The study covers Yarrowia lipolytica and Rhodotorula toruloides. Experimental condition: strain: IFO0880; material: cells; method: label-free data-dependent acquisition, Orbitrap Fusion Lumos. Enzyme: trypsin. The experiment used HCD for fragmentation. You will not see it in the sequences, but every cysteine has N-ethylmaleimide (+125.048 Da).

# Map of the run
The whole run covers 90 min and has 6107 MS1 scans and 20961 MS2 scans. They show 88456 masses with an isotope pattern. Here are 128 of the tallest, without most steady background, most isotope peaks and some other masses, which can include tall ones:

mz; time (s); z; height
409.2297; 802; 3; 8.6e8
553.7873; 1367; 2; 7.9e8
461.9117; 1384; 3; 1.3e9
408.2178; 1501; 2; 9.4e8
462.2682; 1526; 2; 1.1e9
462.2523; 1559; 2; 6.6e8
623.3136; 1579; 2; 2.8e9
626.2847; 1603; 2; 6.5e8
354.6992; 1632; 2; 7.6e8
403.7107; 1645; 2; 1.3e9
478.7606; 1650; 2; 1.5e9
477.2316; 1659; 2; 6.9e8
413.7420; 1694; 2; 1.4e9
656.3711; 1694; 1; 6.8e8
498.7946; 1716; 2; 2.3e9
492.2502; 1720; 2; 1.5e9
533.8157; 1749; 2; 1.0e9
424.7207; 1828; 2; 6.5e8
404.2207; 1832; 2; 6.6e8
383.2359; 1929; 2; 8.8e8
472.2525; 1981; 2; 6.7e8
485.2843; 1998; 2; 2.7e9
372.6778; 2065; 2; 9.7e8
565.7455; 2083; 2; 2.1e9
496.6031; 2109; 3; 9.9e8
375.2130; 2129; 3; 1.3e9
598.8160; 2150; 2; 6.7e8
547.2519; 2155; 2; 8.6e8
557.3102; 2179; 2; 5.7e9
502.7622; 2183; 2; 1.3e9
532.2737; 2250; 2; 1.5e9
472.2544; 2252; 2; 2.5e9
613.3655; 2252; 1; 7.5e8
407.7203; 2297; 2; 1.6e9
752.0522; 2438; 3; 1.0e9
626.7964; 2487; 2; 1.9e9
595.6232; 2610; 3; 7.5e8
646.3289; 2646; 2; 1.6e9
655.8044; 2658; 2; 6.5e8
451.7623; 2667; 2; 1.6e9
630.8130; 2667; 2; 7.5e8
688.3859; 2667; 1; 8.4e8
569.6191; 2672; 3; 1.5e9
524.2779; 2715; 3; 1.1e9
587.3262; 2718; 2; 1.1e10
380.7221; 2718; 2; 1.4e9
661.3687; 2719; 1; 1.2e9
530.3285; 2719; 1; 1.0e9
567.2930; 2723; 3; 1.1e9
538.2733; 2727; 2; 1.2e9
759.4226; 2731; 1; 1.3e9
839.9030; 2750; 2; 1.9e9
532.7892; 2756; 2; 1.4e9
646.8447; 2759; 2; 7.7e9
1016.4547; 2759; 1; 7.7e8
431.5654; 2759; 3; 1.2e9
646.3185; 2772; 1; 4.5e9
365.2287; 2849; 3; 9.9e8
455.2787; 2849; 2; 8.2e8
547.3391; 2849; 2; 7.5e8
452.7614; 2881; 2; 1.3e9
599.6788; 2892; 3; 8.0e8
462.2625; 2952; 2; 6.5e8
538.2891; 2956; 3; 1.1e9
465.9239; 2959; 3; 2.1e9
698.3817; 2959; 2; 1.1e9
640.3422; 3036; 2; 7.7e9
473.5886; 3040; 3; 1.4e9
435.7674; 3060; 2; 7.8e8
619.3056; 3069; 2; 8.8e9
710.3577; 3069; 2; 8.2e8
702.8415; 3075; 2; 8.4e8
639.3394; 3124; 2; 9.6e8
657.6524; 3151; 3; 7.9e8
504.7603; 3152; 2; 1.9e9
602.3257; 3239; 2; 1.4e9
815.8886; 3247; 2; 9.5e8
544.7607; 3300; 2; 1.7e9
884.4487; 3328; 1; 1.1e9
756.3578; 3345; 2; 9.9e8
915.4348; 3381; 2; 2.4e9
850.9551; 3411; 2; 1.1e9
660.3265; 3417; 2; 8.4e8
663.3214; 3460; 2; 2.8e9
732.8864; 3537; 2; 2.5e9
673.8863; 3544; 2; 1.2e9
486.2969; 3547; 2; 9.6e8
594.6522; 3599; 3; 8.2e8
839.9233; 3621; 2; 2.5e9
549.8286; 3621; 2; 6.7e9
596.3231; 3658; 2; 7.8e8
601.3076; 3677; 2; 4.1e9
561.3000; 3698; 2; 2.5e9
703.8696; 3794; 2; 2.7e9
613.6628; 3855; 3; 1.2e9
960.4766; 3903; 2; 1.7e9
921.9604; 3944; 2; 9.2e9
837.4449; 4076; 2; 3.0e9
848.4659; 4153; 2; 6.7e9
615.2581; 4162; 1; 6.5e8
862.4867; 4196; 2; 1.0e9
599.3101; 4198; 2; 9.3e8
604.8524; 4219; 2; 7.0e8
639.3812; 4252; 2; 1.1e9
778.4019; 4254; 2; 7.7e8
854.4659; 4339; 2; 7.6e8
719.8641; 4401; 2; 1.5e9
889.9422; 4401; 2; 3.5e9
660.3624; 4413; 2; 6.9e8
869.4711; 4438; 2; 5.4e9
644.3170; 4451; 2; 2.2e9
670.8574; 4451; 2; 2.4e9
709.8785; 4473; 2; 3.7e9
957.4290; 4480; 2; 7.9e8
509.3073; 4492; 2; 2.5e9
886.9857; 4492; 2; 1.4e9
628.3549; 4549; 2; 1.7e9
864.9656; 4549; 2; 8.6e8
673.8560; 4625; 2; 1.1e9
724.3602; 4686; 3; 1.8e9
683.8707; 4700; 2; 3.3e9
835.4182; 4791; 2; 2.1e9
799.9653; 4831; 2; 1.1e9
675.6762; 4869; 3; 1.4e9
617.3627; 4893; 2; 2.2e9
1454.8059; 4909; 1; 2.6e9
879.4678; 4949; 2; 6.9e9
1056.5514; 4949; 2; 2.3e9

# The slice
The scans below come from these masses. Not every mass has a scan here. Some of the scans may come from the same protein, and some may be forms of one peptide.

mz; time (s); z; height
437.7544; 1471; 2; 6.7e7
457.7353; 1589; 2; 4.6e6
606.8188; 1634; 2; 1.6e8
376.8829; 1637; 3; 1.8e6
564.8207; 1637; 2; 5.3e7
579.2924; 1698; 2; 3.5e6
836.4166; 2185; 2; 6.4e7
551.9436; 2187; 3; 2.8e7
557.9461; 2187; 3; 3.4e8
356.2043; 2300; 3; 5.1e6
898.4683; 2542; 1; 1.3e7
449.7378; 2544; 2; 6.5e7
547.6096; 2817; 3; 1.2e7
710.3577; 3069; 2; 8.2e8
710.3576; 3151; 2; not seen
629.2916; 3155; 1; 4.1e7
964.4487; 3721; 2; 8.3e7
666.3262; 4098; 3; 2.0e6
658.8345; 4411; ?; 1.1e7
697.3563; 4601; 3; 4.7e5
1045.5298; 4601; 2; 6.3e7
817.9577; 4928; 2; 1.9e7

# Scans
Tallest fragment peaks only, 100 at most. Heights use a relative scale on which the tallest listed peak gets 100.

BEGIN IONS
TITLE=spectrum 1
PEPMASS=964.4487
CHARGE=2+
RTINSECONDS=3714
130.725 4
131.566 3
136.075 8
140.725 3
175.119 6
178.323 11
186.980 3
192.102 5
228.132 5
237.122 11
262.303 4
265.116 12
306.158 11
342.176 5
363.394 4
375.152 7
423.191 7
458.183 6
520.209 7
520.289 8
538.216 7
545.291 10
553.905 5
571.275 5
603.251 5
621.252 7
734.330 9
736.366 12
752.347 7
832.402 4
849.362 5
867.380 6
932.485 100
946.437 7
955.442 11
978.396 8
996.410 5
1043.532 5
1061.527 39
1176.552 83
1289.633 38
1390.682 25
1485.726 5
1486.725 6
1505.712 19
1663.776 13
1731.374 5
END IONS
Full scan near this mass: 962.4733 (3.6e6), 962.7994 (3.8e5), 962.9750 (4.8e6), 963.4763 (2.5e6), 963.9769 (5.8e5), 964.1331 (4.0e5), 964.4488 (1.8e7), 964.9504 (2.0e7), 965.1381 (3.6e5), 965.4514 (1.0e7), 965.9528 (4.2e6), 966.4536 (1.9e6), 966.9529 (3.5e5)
Fragment annotation: y1 +R = 175.12 | y2 +M = 306.16 | y4 +TI = 520.29 | y6 +SE = 736.37 | y8 +PV = 932.49 | y9 +E = 1061.53 | y10 +D = 1176.55 | y11 +L = 1289.63 | y12 +T = 1390.68 | y13 +D = 1505.71 | y15 +GT = 1663.78 | y15^2 = 832.40 | b2 +YT = 265.12 | b4 +GT = 423.19 | b5 +D = 538.22 | b7 +TL = 752.35 | b8 +D = 867.38 | b9 +E = 996.41 | y9-18 = 1043.53 | b5-18 = 520.21 | b6-18 = 621.25 | b7-18 = 734.33 | b8-18 = 849.36 | b9-18 = 978.40 | a2 = 237.12 | precursor-18^2 = 955.44 | internal TGTD = 375.15 | immonium Y = 136.08
Possible sequences:
* YTGTDTLDEPVSETIMR 0.99
Source protein: Protein YIP (Rt10032_c14g5310, A0A511KLN8)

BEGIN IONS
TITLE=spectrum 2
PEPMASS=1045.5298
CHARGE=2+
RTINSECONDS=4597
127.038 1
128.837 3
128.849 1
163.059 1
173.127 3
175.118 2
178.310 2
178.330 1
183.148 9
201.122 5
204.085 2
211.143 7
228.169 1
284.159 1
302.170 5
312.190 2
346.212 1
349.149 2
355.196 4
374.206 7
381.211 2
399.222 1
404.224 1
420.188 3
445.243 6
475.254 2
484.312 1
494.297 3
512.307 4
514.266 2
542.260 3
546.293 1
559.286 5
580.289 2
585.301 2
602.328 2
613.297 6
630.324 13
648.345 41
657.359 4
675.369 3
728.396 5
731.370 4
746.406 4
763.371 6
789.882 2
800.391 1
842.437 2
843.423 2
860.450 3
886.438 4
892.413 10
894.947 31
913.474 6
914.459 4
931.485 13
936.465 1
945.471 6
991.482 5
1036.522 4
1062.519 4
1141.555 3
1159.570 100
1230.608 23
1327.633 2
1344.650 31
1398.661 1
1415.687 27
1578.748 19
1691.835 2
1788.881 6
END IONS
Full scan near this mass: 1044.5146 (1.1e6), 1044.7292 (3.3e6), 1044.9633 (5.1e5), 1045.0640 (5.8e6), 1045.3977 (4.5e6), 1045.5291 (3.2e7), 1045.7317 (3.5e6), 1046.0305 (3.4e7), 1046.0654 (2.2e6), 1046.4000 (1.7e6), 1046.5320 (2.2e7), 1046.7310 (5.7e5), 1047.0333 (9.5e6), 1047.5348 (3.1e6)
Fragment annotation: y1 +R = 175.12 | y4 +TGA = 404.22 | y6 +PF = 648.35 | y7 +D = 763.37 | y8 +E = 892.41 | y9 +V = 991.48 | y10 +A = 1062.52 | y11 +P = 1159.57 | y11^2 = 580.29 | y12 +A = 1230.61 | y13 +N = 1344.65 | y14 +A = 1415.69 | y15 +Y = 1578.75 | y15^2 = 789.88 | y16 +I = 1691.84 | y17 +P = 1788.88 | y17^2 = 894.95 | y18^2 +T = 945.47 | b2 +SL = 201.12 | b3 +T = 302.17 | b4 +P = 399.22 | b5 +I = 512.31 | b6 +Y = 675.37 | b7 +A = 746.41 | b8 +N = 860.45 | b9 +A = 931.49 | y11-18 = 1141.56 | y13-17 = 1327.63 | y14-17 = 1398.66 | y17-17^2 = 886.44 | y18-18^2 = 936.47 | b3-18 = 284.16 | b4-18 = 381.21 | b5-18 = 494.30 | b6-18 = 657.36 | b7-18 = 728.40 | b8-18 = 842.44 | b8-17 = 843.42 | b9-18 = 913.47 | b9-17 = 914.46 | a2 = 173.13 | a5 = 484.31 | precursor-18^2 = 1036.52 | internal PI-28 = 183.15 | internal PI = 211.14 | internal LTP = 312.19 | internal YAN = 349.15 | internal PIY = 374.21 | internal YANA = 420.19 | internal PIYA = 445.24 | internal TPIY = 475.25 | internal PIYAN = 559.29 | internal PIYANA = 630.32
Possible sequences:
* SLTPIYANAPAVEDPFTGAR 0.99
Source protein: Coatomer subunit alpha (FGENESH: predicted gene_18.79, A0A0K3CS52)

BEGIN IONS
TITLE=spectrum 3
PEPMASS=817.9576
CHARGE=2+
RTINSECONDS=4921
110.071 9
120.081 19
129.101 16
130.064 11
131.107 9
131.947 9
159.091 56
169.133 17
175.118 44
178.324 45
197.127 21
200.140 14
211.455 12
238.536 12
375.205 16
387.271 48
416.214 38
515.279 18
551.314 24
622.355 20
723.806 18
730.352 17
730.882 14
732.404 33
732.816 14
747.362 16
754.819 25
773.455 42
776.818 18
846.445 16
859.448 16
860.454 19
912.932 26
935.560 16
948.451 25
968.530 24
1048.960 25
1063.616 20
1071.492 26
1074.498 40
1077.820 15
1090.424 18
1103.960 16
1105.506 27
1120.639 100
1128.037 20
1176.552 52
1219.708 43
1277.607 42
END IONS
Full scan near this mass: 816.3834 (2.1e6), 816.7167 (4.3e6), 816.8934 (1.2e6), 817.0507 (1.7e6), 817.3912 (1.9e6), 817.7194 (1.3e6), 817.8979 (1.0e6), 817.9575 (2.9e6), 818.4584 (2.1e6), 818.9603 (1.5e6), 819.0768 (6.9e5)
Fragment annotation: y4 = 551.31 | y5 +A = 622.36 | y8 +SII = 935.56 | y9 +Q = 1063.62 | y10 +G = 1120.64 | y11 +V = 1219.71 | b4 = 416.21 | b5 +V = 515.28 | y1-18 = 129.10
Possible sequences:
* TSNLVGQSIIAYLQK 0.90
Source protein: Coatomer subunit alpha (FGENESH: predicted gene_18.79, A0A0K3CS52)

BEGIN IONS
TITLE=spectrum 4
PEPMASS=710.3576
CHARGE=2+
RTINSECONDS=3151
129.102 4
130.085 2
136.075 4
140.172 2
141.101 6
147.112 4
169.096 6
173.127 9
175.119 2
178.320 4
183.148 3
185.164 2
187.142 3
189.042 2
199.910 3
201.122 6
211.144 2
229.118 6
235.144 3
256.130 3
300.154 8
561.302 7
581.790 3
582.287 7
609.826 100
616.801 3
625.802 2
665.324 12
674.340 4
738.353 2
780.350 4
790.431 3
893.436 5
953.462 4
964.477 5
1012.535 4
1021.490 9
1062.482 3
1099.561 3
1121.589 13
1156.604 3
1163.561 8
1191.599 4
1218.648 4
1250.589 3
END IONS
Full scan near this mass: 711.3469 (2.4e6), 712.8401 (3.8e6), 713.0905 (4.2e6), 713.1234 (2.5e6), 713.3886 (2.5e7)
Fragment annotation: y1 +R = 175.12 | y5 = 665.32 | y6 +D = 780.35 | y7 +I = 893.44 | y8 +Q = 1021.49 | y10 +AV = 1191.60 | b2 +VE = 229.12 | b3 +A = 300.15 | a2 = 201.12 | immonium Y = 136.08
Possible sequences:
* VEAVQIDPTEYR 0.99
Source protein: Coatomer subunit alpha (FGENESH: predicted gene_18.79, A0A0K3CS52)

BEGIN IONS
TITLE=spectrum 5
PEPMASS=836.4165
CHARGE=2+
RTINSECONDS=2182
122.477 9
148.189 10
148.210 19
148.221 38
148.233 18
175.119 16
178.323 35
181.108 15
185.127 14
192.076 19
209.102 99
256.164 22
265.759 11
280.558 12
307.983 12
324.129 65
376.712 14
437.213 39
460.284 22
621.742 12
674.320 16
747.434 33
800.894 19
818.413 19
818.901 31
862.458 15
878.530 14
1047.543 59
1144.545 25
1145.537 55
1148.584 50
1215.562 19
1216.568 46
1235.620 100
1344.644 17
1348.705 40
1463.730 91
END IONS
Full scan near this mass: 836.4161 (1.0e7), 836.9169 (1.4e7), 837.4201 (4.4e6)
Fragment annotation: y1 +R = 175.12 | y4 +VSV = 460.28 | y7 +TSV = 747.43 | y8 +D = 862.46 | y10 +GQ = 1047.54 | y11 +T = 1148.58 | y12 +S = 1235.62 | y13 +L = 1348.71 | y14 +D = 1463.73 | y15^2 +H = 800.89 | b2 +AH = 209.10 | b3 +D = 324.13 | b4 +L = 437.21 | a2 = 181.11
Possible sequences:
* AHDLSTGQDTSVVSVR 0.99
Source protein: Coatomer subunit alpha (FGENESH: predicted gene_18.79, A0A0K3CS52)

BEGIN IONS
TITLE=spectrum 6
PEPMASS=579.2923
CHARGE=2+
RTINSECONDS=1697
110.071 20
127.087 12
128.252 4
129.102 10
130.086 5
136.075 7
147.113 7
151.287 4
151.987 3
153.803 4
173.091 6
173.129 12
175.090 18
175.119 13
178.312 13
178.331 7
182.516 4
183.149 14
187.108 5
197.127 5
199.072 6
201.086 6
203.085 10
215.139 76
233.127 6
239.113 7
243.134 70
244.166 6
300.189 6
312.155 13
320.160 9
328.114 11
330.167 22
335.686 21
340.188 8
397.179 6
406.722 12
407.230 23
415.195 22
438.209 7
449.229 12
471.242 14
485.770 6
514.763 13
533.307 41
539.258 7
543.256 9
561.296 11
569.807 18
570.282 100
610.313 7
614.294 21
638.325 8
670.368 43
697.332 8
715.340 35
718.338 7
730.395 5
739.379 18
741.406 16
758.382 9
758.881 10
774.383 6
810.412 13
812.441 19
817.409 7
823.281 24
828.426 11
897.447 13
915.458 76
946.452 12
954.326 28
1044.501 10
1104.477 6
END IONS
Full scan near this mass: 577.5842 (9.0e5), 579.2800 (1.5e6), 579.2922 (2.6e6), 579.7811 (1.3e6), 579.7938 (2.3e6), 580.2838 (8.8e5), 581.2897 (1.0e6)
Fragment annotation: y4 = 415.20 | y5 +Q = 543.26 | y6 +A = 614.29 | y7 +T = 715.34 | y8 +L = 828.43 | y9 +S = 915.46 | y10 +E = 1044.50 | b2 +LE = 243.13 | b3 +S = 330.17 | y7-18 = 697.33 | y8-18 = 810.41 | y9-18 = 897.45 | y9-18^2 = 449.23 | b3-18 = 312.16 | a2 = 215.14 | internal TA = 173.09 | internal HT = 239.11 | internal TAQH = 438.21 | immonium H = 110.07
Possible sequences:
* LESLTAQHTAS 0.99
Source protein: Uncharacterized protein (FGENESH: predicted gene_6.506, A0A0K3CFI2)

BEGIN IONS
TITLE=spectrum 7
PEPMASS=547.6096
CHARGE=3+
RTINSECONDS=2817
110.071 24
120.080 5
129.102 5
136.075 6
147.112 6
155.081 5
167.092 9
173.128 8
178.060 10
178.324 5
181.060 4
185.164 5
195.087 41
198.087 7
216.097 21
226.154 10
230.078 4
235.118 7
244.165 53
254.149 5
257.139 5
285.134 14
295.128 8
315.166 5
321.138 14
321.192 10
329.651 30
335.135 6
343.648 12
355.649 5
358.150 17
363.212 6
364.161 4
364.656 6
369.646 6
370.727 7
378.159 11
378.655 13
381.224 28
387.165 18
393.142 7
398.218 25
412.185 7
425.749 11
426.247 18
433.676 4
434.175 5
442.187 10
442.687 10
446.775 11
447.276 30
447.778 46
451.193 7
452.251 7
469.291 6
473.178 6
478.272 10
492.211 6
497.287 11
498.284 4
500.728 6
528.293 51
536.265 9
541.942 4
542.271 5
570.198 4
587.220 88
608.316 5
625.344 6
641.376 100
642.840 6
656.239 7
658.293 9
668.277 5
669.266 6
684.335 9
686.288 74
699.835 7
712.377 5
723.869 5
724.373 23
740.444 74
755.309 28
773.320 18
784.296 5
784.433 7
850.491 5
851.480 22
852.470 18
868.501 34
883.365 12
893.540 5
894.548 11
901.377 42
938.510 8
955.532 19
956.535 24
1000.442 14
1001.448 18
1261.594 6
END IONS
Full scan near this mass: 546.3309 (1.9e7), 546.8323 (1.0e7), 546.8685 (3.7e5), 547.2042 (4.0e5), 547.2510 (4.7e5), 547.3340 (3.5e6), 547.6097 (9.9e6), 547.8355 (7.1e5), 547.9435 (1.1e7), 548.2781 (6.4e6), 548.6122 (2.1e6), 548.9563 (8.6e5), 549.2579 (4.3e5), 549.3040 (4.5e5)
Fragment annotation: y1 +K = 147.11 | y2 +P = 244.17 | y3 +H = 381.22 | y4 +F = 528.29 | y5 +L = 641.38 | y5^2 = 321.19 | y6 +V = 740.44 | y6^2 = 370.73 | y7 +Q = 868.50 | y8 +S = 955.53 | y8^2 = 478.27 | y12^2 = 723.87 | b2 +GH = 195.09 | b3 +Y = 358.15 | b4 +N(+0.98) = 473.18 | b5 +N = 587.22 | b6 +V = 686.29 | b6^2 = 343.65 | b7 +S = 773.32 | b7^2 = 387.17 | b8 +Q = 901.38 | b8^2 = 451.19 | b9 +V = 1000.44 | b9^2 = 500.73 | y1-18 = 129.10 | y2-18 = 226.15 | y3-18 = 363.21 | y7-17 = 851.48 | y8-17 = 938.51 | b5-17 = 570.20 | b6-18 = 668.28 | b6-17 = 669.27 | b6-17^2 = 335.14 | b7-18 = 755.31 | b7-18^2 = 378.16 | b8-18 = 883.37 | b8-18^2 = 442.19 | b9-17^2 = 492.21 | a2 = 167.09 | a6 = 658.29 | internal SQ-18 = 198.09 | internal SQ = 216.10 | internal N(+0.98)N = 230.08 | internal HP = 235.12 | internal FH-28 = 257.14 | internal FH = 285.13 | internal VSQ = 315.17 | internal YN(+0.98)N = 393.14 | internal LFH = 398.22 | internal VLFH = 497.29 | immonium H = 110.07 | immonium F = 120.08 | immonium Y = 136.08 | b8-18^2+i = 442.69 | b9+i = 1001.45
Possible sequences:
* GHYN(+0.98)NVSQVLFHPK 0.90
* GHYNN(+0.98)VSQVLFHPK 0.05
Localization is not certain.
Source protein: Coatomer subunit alpha (FGENESH: predicted gene_18.79, A0A0K3CS52)

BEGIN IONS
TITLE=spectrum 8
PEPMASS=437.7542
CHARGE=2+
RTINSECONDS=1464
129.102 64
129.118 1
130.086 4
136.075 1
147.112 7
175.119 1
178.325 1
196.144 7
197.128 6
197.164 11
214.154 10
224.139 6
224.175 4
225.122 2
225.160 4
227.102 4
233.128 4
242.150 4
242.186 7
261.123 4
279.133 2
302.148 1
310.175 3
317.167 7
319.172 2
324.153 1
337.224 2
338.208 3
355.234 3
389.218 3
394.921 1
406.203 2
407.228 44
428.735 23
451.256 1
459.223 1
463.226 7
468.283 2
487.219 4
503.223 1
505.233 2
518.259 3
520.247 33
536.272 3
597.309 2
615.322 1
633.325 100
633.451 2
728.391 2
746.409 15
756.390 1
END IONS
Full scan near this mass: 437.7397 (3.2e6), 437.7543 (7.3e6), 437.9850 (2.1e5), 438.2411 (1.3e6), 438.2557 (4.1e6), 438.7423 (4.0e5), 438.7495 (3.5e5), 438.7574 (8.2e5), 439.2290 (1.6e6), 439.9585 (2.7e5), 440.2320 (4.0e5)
Fragment annotation: y1 +K = 147.11 | y2 +Y = 310.18 | y3 +P = 407.23 | y4 +E = 536.27 | y5 +P = 633.33 | y5^2 = 317.17 | y6 +L = 746.41 | b2 +KL = 242.19 | b4 +PE = 468.28 | b6 +PY = 728.39 | y1-18 = 129.10 | y1-17 = 130.09 | y3-18 = 389.22 | y4-18 = 518.26 | y5-18 = 615.32 | b2-18 = 224.18 | b2-17 = 225.16 | b4-17 = 451.26 | internal PE = 227.10 | internal PY-28 = 233.13 | internal PY = 261.12 | internal PEP = 324.15 | internal PEPY = 487.22 | immonium Y = 136.08
Possible sequences:
* KLPEPYK 0.99
Source protein: BY PROTMAP: gi|472585843|gb|EMS23385.1| stress responsive alpha beta barrel domain protein [Rhodosporidium toruloides NP11] gi|647395763|emb|CDR37443.1| RHTO0S02e14950g1_1 [Rhodosporidium toruloides] (FGENESH: predicted gene_5.48, A0A0K3CDH5)
Probably mixed in: QLLGGSSGR, charge 2, m/z 437.74; its peaks: y1 = 175.12 | b2 = 242.15 | y3 = 319.17 | b3 = 355.23 | y4 = 406.20 | y5 = 463.23 | y6 = 520.25

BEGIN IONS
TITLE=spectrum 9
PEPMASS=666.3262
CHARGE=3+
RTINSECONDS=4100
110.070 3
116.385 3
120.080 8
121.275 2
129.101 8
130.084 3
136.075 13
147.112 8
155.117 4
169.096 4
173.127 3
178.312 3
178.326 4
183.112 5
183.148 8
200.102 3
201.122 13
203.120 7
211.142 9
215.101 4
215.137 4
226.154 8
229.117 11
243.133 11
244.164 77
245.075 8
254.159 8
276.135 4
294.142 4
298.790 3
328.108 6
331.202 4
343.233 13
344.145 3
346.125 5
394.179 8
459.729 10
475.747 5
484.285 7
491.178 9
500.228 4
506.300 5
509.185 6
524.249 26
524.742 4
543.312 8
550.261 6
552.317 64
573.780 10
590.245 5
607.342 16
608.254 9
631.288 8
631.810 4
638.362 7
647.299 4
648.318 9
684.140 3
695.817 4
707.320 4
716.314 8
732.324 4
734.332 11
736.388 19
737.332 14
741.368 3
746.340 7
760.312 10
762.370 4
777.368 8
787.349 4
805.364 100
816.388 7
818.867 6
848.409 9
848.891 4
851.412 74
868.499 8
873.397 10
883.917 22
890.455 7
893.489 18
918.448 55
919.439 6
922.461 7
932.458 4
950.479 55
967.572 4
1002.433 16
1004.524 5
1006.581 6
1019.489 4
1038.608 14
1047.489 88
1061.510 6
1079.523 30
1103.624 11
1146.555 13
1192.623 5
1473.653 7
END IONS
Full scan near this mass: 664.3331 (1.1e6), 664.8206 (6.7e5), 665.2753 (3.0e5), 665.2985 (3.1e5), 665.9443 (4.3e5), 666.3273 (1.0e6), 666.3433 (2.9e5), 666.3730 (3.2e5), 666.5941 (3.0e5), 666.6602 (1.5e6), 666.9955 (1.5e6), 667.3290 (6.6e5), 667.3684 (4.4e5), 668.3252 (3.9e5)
Fragment annotation: none made
Possible sequences: not identified

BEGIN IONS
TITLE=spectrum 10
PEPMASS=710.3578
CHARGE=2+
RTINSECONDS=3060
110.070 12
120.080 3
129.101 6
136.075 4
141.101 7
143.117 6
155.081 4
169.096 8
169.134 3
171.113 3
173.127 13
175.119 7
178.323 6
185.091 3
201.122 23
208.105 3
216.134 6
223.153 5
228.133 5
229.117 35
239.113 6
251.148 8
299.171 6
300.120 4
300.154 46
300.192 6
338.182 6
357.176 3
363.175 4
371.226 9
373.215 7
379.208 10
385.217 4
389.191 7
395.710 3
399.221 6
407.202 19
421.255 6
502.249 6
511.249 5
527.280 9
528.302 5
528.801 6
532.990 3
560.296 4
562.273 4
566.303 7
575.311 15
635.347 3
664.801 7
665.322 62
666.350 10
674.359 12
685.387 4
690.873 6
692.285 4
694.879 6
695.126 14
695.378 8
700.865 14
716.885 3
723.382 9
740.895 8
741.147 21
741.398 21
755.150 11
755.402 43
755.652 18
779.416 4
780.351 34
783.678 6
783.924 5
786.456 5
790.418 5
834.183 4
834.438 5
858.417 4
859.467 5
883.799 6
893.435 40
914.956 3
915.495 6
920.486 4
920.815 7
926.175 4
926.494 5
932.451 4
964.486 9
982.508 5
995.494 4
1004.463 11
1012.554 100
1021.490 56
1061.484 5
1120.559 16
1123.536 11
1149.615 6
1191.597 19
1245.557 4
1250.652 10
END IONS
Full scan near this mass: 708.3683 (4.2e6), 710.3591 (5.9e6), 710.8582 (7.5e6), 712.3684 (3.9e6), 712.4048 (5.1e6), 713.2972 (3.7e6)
The same precursor as scan 4, but 2 min earlier. The peaks in common include that scan's b2, b3, y1, y5, y6, y7, y8 and y10.
Fragment annotation: y1 +R = 175.12 | y2 +Y = 338.18 | y5 +PTE = 665.32 | y6 +D = 780.35 | y7 +I = 893.44 | y8 +Q = 1021.49 | y8^2 = 511.25 | y9 +V = 1120.56 | y10 +A = 1191.60 | b2 +VE = 229.12 | b3 +A = 300.15 | b4 +V = 399.22 | b5 +Q = 527.28 | y8-17 = 1004.46 | y8-18^2 = 502.25 | b8-18 = 834.44 | a2 = 201.12 | a4 = 371.23 | internal AVQ = 299.17 | internal QID = 357.18 | immonium Y = 136.08
Possible sequences:
* VEAVQIDPTEYR 0.99
Source protein: Coatomer subunit alpha (FGENESH: predicted gene_18.79, A0A0K3CS52)
Probably mixed in: APTHPELLWAQR, charge 2, m/z 709.88; its peaks: b2 = 169.10 | b4 = 407.20 | y6 = 786.46 | b8 = 859.47 | y7 = 915.50 | y8 = 1012.55 | y9 = 1149.62 | y10 = 1250.65

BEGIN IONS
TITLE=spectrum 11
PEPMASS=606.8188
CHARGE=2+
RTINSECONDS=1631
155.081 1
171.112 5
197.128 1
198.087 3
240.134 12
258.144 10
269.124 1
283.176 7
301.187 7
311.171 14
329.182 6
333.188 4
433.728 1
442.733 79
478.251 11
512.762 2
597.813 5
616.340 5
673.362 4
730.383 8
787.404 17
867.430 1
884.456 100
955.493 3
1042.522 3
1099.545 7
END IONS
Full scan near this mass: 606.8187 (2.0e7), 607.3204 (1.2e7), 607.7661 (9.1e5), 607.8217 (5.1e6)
Fragment annotation: y3 +GTR = 333.19 | y6 +PSV = 616.34 | y7 +G = 673.36 | y8 +G = 730.38 | y9 +G = 787.40 | y10 +P = 884.46 | y10^2 = 442.73 | y11 +A = 955.49 | y11^2 = 478.25 | y12 +S = 1042.52 | y13 +G = 1099.55 | b2 +IG = 171.11 | b3 +S = 258.14 | b4 +A = 329.18 | y10-17 = 867.43 | y10-18^2 = 433.73 | y12-18^2 = 512.76 | b3-18 = 240.13 | b4-18 = 311.17 | a4 = 301.19 | precursor-18^2 = 597.81 | internal PG = 155.08 | internal PGGG = 269.12
Possible sequences:
* IGSAPGGGPSVGTR 0.99
Source protein: Protein YIP (Rt10032_c14g5310, A0A511KLN8)

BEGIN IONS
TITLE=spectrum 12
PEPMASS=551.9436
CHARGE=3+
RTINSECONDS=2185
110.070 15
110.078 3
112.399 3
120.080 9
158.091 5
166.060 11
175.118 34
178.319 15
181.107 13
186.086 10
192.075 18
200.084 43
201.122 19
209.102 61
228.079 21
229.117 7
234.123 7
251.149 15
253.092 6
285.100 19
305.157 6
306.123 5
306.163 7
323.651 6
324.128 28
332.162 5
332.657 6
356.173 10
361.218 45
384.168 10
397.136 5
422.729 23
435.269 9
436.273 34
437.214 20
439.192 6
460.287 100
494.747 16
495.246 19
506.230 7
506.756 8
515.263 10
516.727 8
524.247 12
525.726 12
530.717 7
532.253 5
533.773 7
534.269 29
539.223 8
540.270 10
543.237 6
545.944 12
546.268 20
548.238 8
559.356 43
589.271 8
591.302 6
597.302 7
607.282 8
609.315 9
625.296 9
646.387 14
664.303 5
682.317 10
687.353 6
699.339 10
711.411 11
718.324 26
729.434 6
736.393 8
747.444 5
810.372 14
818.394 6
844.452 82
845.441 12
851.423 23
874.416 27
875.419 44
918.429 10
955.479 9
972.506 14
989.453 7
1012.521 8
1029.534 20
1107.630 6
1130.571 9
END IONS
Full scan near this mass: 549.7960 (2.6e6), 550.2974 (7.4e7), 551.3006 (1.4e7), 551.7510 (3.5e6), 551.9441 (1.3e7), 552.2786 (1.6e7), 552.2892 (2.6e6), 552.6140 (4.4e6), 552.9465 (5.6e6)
Against scan 5, this peptide measures about 18.01 Da lighter. The peaks in common include that scan's b2, b3, b4, y1 and y4. Moved by the same mass: scan 5's y7 to 729.43, y8 to 844.45, y10 to 1029.53, y11 to 1130.57.
Fragment annotation: y1 +R = 175.12 | y3 +SV = 361.22 | y4 +V = 460.29 | y5 +V = 559.36 | y6 +S = 646.39 | y7 +T(-18.01) = 729.43 | y8 +D = 844.45 | y8^2 = 422.73 | y9 +Q = 972.51 | y10 +G = 1029.53 | y10^2 = 515.26 | y11 +T = 1130.57 | y12^2 +S = 609.32 | b2 +AH = 209.10 | b3 +D = 324.13 | b4 +L = 437.21 | b5 +S = 524.25 | b6 +T = 625.30 | b7 +G = 682.32 | b8 +Q = 810.37 | b11^2 +DT(-18.01)S = 548.24 | y1-17 = 158.09 | y7-18 = 711.41 | y9-17 = 955.48 | y10-17 = 1012.52 | y10-17^2 = 506.76 | b3-18 = 306.12 | b5-18 = 506.23 | b6-18 = 607.28 | b7-18 = 664.30 | b7-18^2 = 332.66 | b11-18^2 = 539.22 | b12-17^2 = 589.27 | a2 = 181.11 | a6 = 597.30 | precursor-18^3 = 545.94 | precursor-17^3 = 546.27 | internal GQ = 186.09 | internal LS = 201.12 | internal DL = 229.12 | internal HD = 253.09 | immonium H = 110.07
Possible sequences:
* AHDLSTGQDT(-18.01)SVVSVR 0.60
* AHDLSTGQD(-18.01)TSVVSVR 0.25
Localization is not certain.
Source protein: Coatomer subunit alpha (FGENESH: predicted gene_18.79, A0A0K3CS52)

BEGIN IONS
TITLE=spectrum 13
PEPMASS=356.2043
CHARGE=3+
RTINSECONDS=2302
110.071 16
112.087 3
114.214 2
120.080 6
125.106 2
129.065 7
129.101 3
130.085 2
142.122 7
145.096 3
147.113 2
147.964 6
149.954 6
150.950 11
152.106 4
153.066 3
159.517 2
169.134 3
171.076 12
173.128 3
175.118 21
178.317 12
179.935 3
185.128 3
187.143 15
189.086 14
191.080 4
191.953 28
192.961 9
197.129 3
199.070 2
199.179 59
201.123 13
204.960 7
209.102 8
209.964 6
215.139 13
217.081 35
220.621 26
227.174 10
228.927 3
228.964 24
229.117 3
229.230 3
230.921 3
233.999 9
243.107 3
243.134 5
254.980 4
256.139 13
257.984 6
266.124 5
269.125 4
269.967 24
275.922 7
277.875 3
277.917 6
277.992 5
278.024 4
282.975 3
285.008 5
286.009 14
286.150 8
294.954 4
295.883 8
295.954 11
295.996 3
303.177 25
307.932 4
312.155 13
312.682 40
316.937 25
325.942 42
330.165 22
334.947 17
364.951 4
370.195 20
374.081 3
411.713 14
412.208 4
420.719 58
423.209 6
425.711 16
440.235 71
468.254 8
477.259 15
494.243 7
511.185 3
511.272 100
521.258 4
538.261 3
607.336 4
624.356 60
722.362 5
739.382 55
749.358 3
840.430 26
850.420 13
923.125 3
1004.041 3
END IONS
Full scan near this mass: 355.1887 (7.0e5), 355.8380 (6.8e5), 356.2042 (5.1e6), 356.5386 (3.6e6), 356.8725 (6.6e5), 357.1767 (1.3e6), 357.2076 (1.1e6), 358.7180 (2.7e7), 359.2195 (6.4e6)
Fragment annotation: y1 +R = 175.12 | y2 +Q = 303.18 | y3 +H = 440.24 | y3^2 = 220.62 | y4 +A = 511.27 | y4^2 = 256.14 | y5 +L = 624.36 | y5^2 = 312.68 | y6 +D = 739.38 | y6^2 = 370.20 | y7 +T = 840.43 | y7^2 = 420.72 | y8^2 +L = 477.26 | b2 +LL = 227.17 | y2-17 = 286.15 | y3-17 = 423.21 | y4-17 = 494.24 | y6-17 = 722.36 | y7-18^2 = 411.71 | y7-17^2 = 412.21 | y8-18^2 = 468.25 | a2 = 199.18 | internal LA = 185.13 | internal LT-28 = 187.14 | internal TD-28 = 189.09 | internal LT-18 = 197.13 | internal TD-18 = 199.07 | internal DL-28 = 201.12 | internal AH = 209.10 | internal LT = 215.14 | internal TD = 217.08 | internal DL = 229.12 | internal HQ = 266.12 | internal LTD-18 = 312.16 | internal LTD = 330.17 | immonium H = 110.07 | immonium R-17 = 112.09
Possible sequences:
* LLTDLAHQR 0.99
Source protein: Uncharacterized protein (AAT19DRAFT_11179, A0A2S9ZXD6)

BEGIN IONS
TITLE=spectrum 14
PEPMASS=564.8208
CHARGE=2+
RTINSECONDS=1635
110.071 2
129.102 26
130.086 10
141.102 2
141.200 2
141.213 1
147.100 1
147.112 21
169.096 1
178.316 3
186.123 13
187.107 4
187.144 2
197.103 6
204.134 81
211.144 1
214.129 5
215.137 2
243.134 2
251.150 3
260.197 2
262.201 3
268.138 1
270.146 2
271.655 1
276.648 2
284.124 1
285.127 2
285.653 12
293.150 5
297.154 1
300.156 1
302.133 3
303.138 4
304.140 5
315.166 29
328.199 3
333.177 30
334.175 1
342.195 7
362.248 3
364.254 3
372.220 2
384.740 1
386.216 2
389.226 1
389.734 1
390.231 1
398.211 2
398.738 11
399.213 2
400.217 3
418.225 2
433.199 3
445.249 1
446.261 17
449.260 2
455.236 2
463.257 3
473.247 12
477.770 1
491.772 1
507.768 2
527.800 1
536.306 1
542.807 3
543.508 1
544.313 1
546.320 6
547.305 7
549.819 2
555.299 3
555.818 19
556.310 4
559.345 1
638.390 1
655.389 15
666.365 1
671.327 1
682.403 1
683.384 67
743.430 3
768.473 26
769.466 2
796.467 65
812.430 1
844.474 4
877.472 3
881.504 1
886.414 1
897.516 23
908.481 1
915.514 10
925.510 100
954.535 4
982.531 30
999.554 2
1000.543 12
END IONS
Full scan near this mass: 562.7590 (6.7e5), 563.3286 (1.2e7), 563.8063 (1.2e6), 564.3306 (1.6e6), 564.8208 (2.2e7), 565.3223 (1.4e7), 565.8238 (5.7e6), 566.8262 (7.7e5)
Fragment annotation: y1 +K = 147.11 | y2 +G = 204.13 | y3 +E = 333.18 | y4 +L = 446.26 | y5 +L = 559.35 | y7 +SP = 743.43 | y7^2 = 372.22 | y8 +T = 844.47 | y9 +A = 915.51 | y10^2 +R = 536.31 | b2 +GR = 214.13 | b4 +AT = 386.22 | b5 +S = 473.25 | b6^2 +P = 285.65 | b7 +L = 683.38 | b7^2 = 342.20 | b8 +L = 796.47 | b8^2 = 398.74 | b9 +E = 925.51 | b9^2 = 463.26 | b10 +G = 982.53 | b10^2 = 491.77 | y1-18 = 129.10 | y1-17 = 130.09 | y2-18 = 186.12 | y2-17 = 187.11 | y3-18 = 315.17 | y6-18 = 638.39 | y9-18^2 = 449.26 | y10-17^2 = 527.80 | b2-17 = 197.10 | b3-17 = 268.14 | b5-18 = 455.24 | b6-18^2 = 276.65 | b8-18^2 = 389.73 | b9-17 = 908.48 | a5 = 445.25 | a7 = 655.39 | a8 = 768.47 | a9 = 897.52 | a10 = 954.54 | precursor-18^2 = 555.82 | precursor-17^2 = 556.31 | internal PL = 211.14 | internal LE-28 = 215.14 | internal LE = 243.13 | internal LEG = 300.16
Possible sequences:
* GRATSPLLEGK 0.99
Source protein: Protein YIP (Rt10032_c14g5310, A0A511KLN8)

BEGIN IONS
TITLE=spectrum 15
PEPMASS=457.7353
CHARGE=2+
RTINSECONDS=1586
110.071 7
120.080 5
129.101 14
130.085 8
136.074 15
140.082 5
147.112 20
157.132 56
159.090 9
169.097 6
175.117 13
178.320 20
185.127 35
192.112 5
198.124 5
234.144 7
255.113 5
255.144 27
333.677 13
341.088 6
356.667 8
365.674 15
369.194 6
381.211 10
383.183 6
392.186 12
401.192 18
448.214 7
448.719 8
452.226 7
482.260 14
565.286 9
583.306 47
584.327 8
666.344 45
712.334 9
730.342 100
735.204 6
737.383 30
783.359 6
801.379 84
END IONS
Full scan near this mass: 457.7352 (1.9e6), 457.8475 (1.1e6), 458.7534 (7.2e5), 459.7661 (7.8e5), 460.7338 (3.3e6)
Fragment annotation: y1 +K = 147.11 | y2 +S = 234.14 | y3 +F = 381.21 | y4 +T = 482.26 | y5 +T = 583.31 | y6 +M(+15.99) = 730.34 | y6^2 = 365.67 | y7 +A = 801.38 | y7^2 = 401.19 | b2 +LA = 185.13 | y1-18 = 129.10 | y1-17 = 130.09 | y6-64 = 666.34 | y6-18 = 712.33 | y6-64^2 = 333.68 | y6-18^2 = 356.67 | y7-64 = 737.38 | y7-64^2 = 369.19 | y7-18^2 = 392.19 | a2 = 157.13 | immonium F = 120.08
Possible sequences:
* LAM(+15.99)TTFSK 0.99
Source protein: Coatomer subunit alpha (FGENESH: predicted gene_18.79, A0A0K3CS52)

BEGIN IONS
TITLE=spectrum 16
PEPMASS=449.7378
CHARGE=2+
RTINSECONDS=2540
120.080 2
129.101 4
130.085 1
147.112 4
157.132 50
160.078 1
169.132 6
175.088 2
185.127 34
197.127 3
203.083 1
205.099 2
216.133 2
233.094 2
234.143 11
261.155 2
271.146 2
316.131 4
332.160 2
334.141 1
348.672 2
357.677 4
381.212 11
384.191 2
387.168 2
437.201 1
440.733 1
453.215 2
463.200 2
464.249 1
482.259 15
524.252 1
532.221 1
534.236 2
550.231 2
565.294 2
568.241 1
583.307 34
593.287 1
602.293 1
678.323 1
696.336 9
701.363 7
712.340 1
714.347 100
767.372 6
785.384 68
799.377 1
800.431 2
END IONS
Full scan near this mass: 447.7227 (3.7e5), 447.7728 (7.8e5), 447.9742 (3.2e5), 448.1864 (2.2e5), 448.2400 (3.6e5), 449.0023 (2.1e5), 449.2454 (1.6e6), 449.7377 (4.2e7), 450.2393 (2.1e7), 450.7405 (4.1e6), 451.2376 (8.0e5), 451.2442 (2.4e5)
Against scan 15, the neutral mass is about 16.00 Da lighter. Recurring here: scan 15's b2, y1, y2, y3, y4 and y5. Moved by the same mass, divided by the ion's charge: scan 15's y6 to 714.35, y6^2 to 357.68, y7 to 785.38.
Fragment annotation: y1 +K = 147.11 | y2 +S = 234.14 | y3 +F = 381.21 | y4 +T = 482.26 | y5 +T = 583.31 | y6 +M = 714.35 | y6^2 = 357.68 | y7 +A = 785.38 | b2 +LA = 185.13 | y1-18 = 129.10 | y1-17 = 130.09 | y2-18 = 216.13 | y4-18 = 464.25 | y5-18 = 565.29 | y6-18 = 696.34 | y6-18^2 = 348.67 | y7-18 = 767.37 | y7-18^2 = 384.19 | a2 = 157.13 | precursor-18^2 = 440.73 | internal AM-28 = 175.09 | internal AM = 203.08 | internal MT-28 = 205.10 | internal MT = 233.09 | internal MTT-18 = 316.13 | internal MTT = 334.14 | internal TTFS = 437.20 | immonium F = 120.08
Possible sequences:
* LAMTTFSK 0.99
Source protein: Coatomer subunit alpha (FGENESH: predicted gene_18.79, A0A0K3CS52)

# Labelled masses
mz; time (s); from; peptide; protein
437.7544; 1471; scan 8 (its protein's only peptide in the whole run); KLPEPYK; BY PROTMAP: gi|472585843|gb|EMS23385.1| stress responsive alpha beta barrel domain protein [Rhodosporidium toruloides NP11] gi|647395763|emb|CDR37443.1| RHTO0S02e14950g1_1 [Rhodosporidium toruloides] (A0A0K3CDH5) (rests on one peptide)
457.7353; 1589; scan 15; LAM(+15.99)TTFSK; Coatomer subunit alpha (A0A0K3CS52)
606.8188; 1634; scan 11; IGSAPGGGPSVGTR; Protein YIP (A0A511KLN8)
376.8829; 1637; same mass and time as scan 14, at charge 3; GRATSPLLEGK; Protein YIP (A0A511KLN8)
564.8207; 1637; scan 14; GRATSPLLEGK; Protein YIP (A0A511KLN8)
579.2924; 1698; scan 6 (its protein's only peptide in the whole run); LESLTAQHTAS; Uncharacterized protein (A0A0K3CFI2) (rests on one peptide)
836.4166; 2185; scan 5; AHDLSTGQDTSVVSVR; Coatomer subunit alpha (A0A0K3CS52)
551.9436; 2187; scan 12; AHDLSTGQDT(-18.01)SVVSVR (site uncertain); Coatomer subunit alpha (A0A0K3CS52)
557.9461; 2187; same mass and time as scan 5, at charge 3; AHDLSTGQDTSVVSVR; Coatomer subunit alpha (A0A0K3CS52)
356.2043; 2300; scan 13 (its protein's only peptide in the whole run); LLTDLAHQR; Uncharacterized protein (A0A2S9ZXD6) (rests on one peptide)
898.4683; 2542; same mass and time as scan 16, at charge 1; LAMTTFSK; Coatomer subunit alpha (A0A0K3CS52)
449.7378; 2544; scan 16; LAMTTFSK; Coatomer subunit alpha (A0A0K3CS52)
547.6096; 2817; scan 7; GHYN(+0.98)NVSQVLFHPK (site uncertain); Coatomer subunit alpha (A0A0K3CS52)
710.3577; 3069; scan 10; VEAVQIDPTEYR; Coatomer subunit alpha (A0A0K3CS52)
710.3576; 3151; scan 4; VEAVQIDPTEYR; Coatomer subunit alpha (A0A0K3CS52)
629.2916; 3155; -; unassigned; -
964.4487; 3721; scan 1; YTGTDTLDEPVSETIMR; Protein YIP (A0A511KLN8)
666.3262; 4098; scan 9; unassigned; -
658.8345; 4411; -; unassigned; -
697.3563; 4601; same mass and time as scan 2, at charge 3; SLTPIYANAPAVEDPFTGAR; Coatomer subunit alpha (A0A0K3CS52)
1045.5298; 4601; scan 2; SLTPIYANAPAVEDPFTGAR; Coatomer subunit alpha (A0A0K3CS52)
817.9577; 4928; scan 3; TSNLVGQSIIAYLQK; Coatomer subunit alpha (A0A0K3CS52)

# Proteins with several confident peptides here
- Scans 1, 11 and 14: 3 peptides of Protein YIP (Rt10032_c14g5310, A0A511KLN8). These scans cover residues 44-68 and 84-100 of its 325 residues.
- Scans 2, 3, 4, 5, 7, 10, 12, 15 and 16: 6 peptides of Coatomer subunit alpha (FGENESH: predicted gene_18.79, A0A0K3CS52). These scans cover residues 253-266, 349-364, 596-607, 626-640, 1128-1135 and 1193-1212 of its 1241 residues.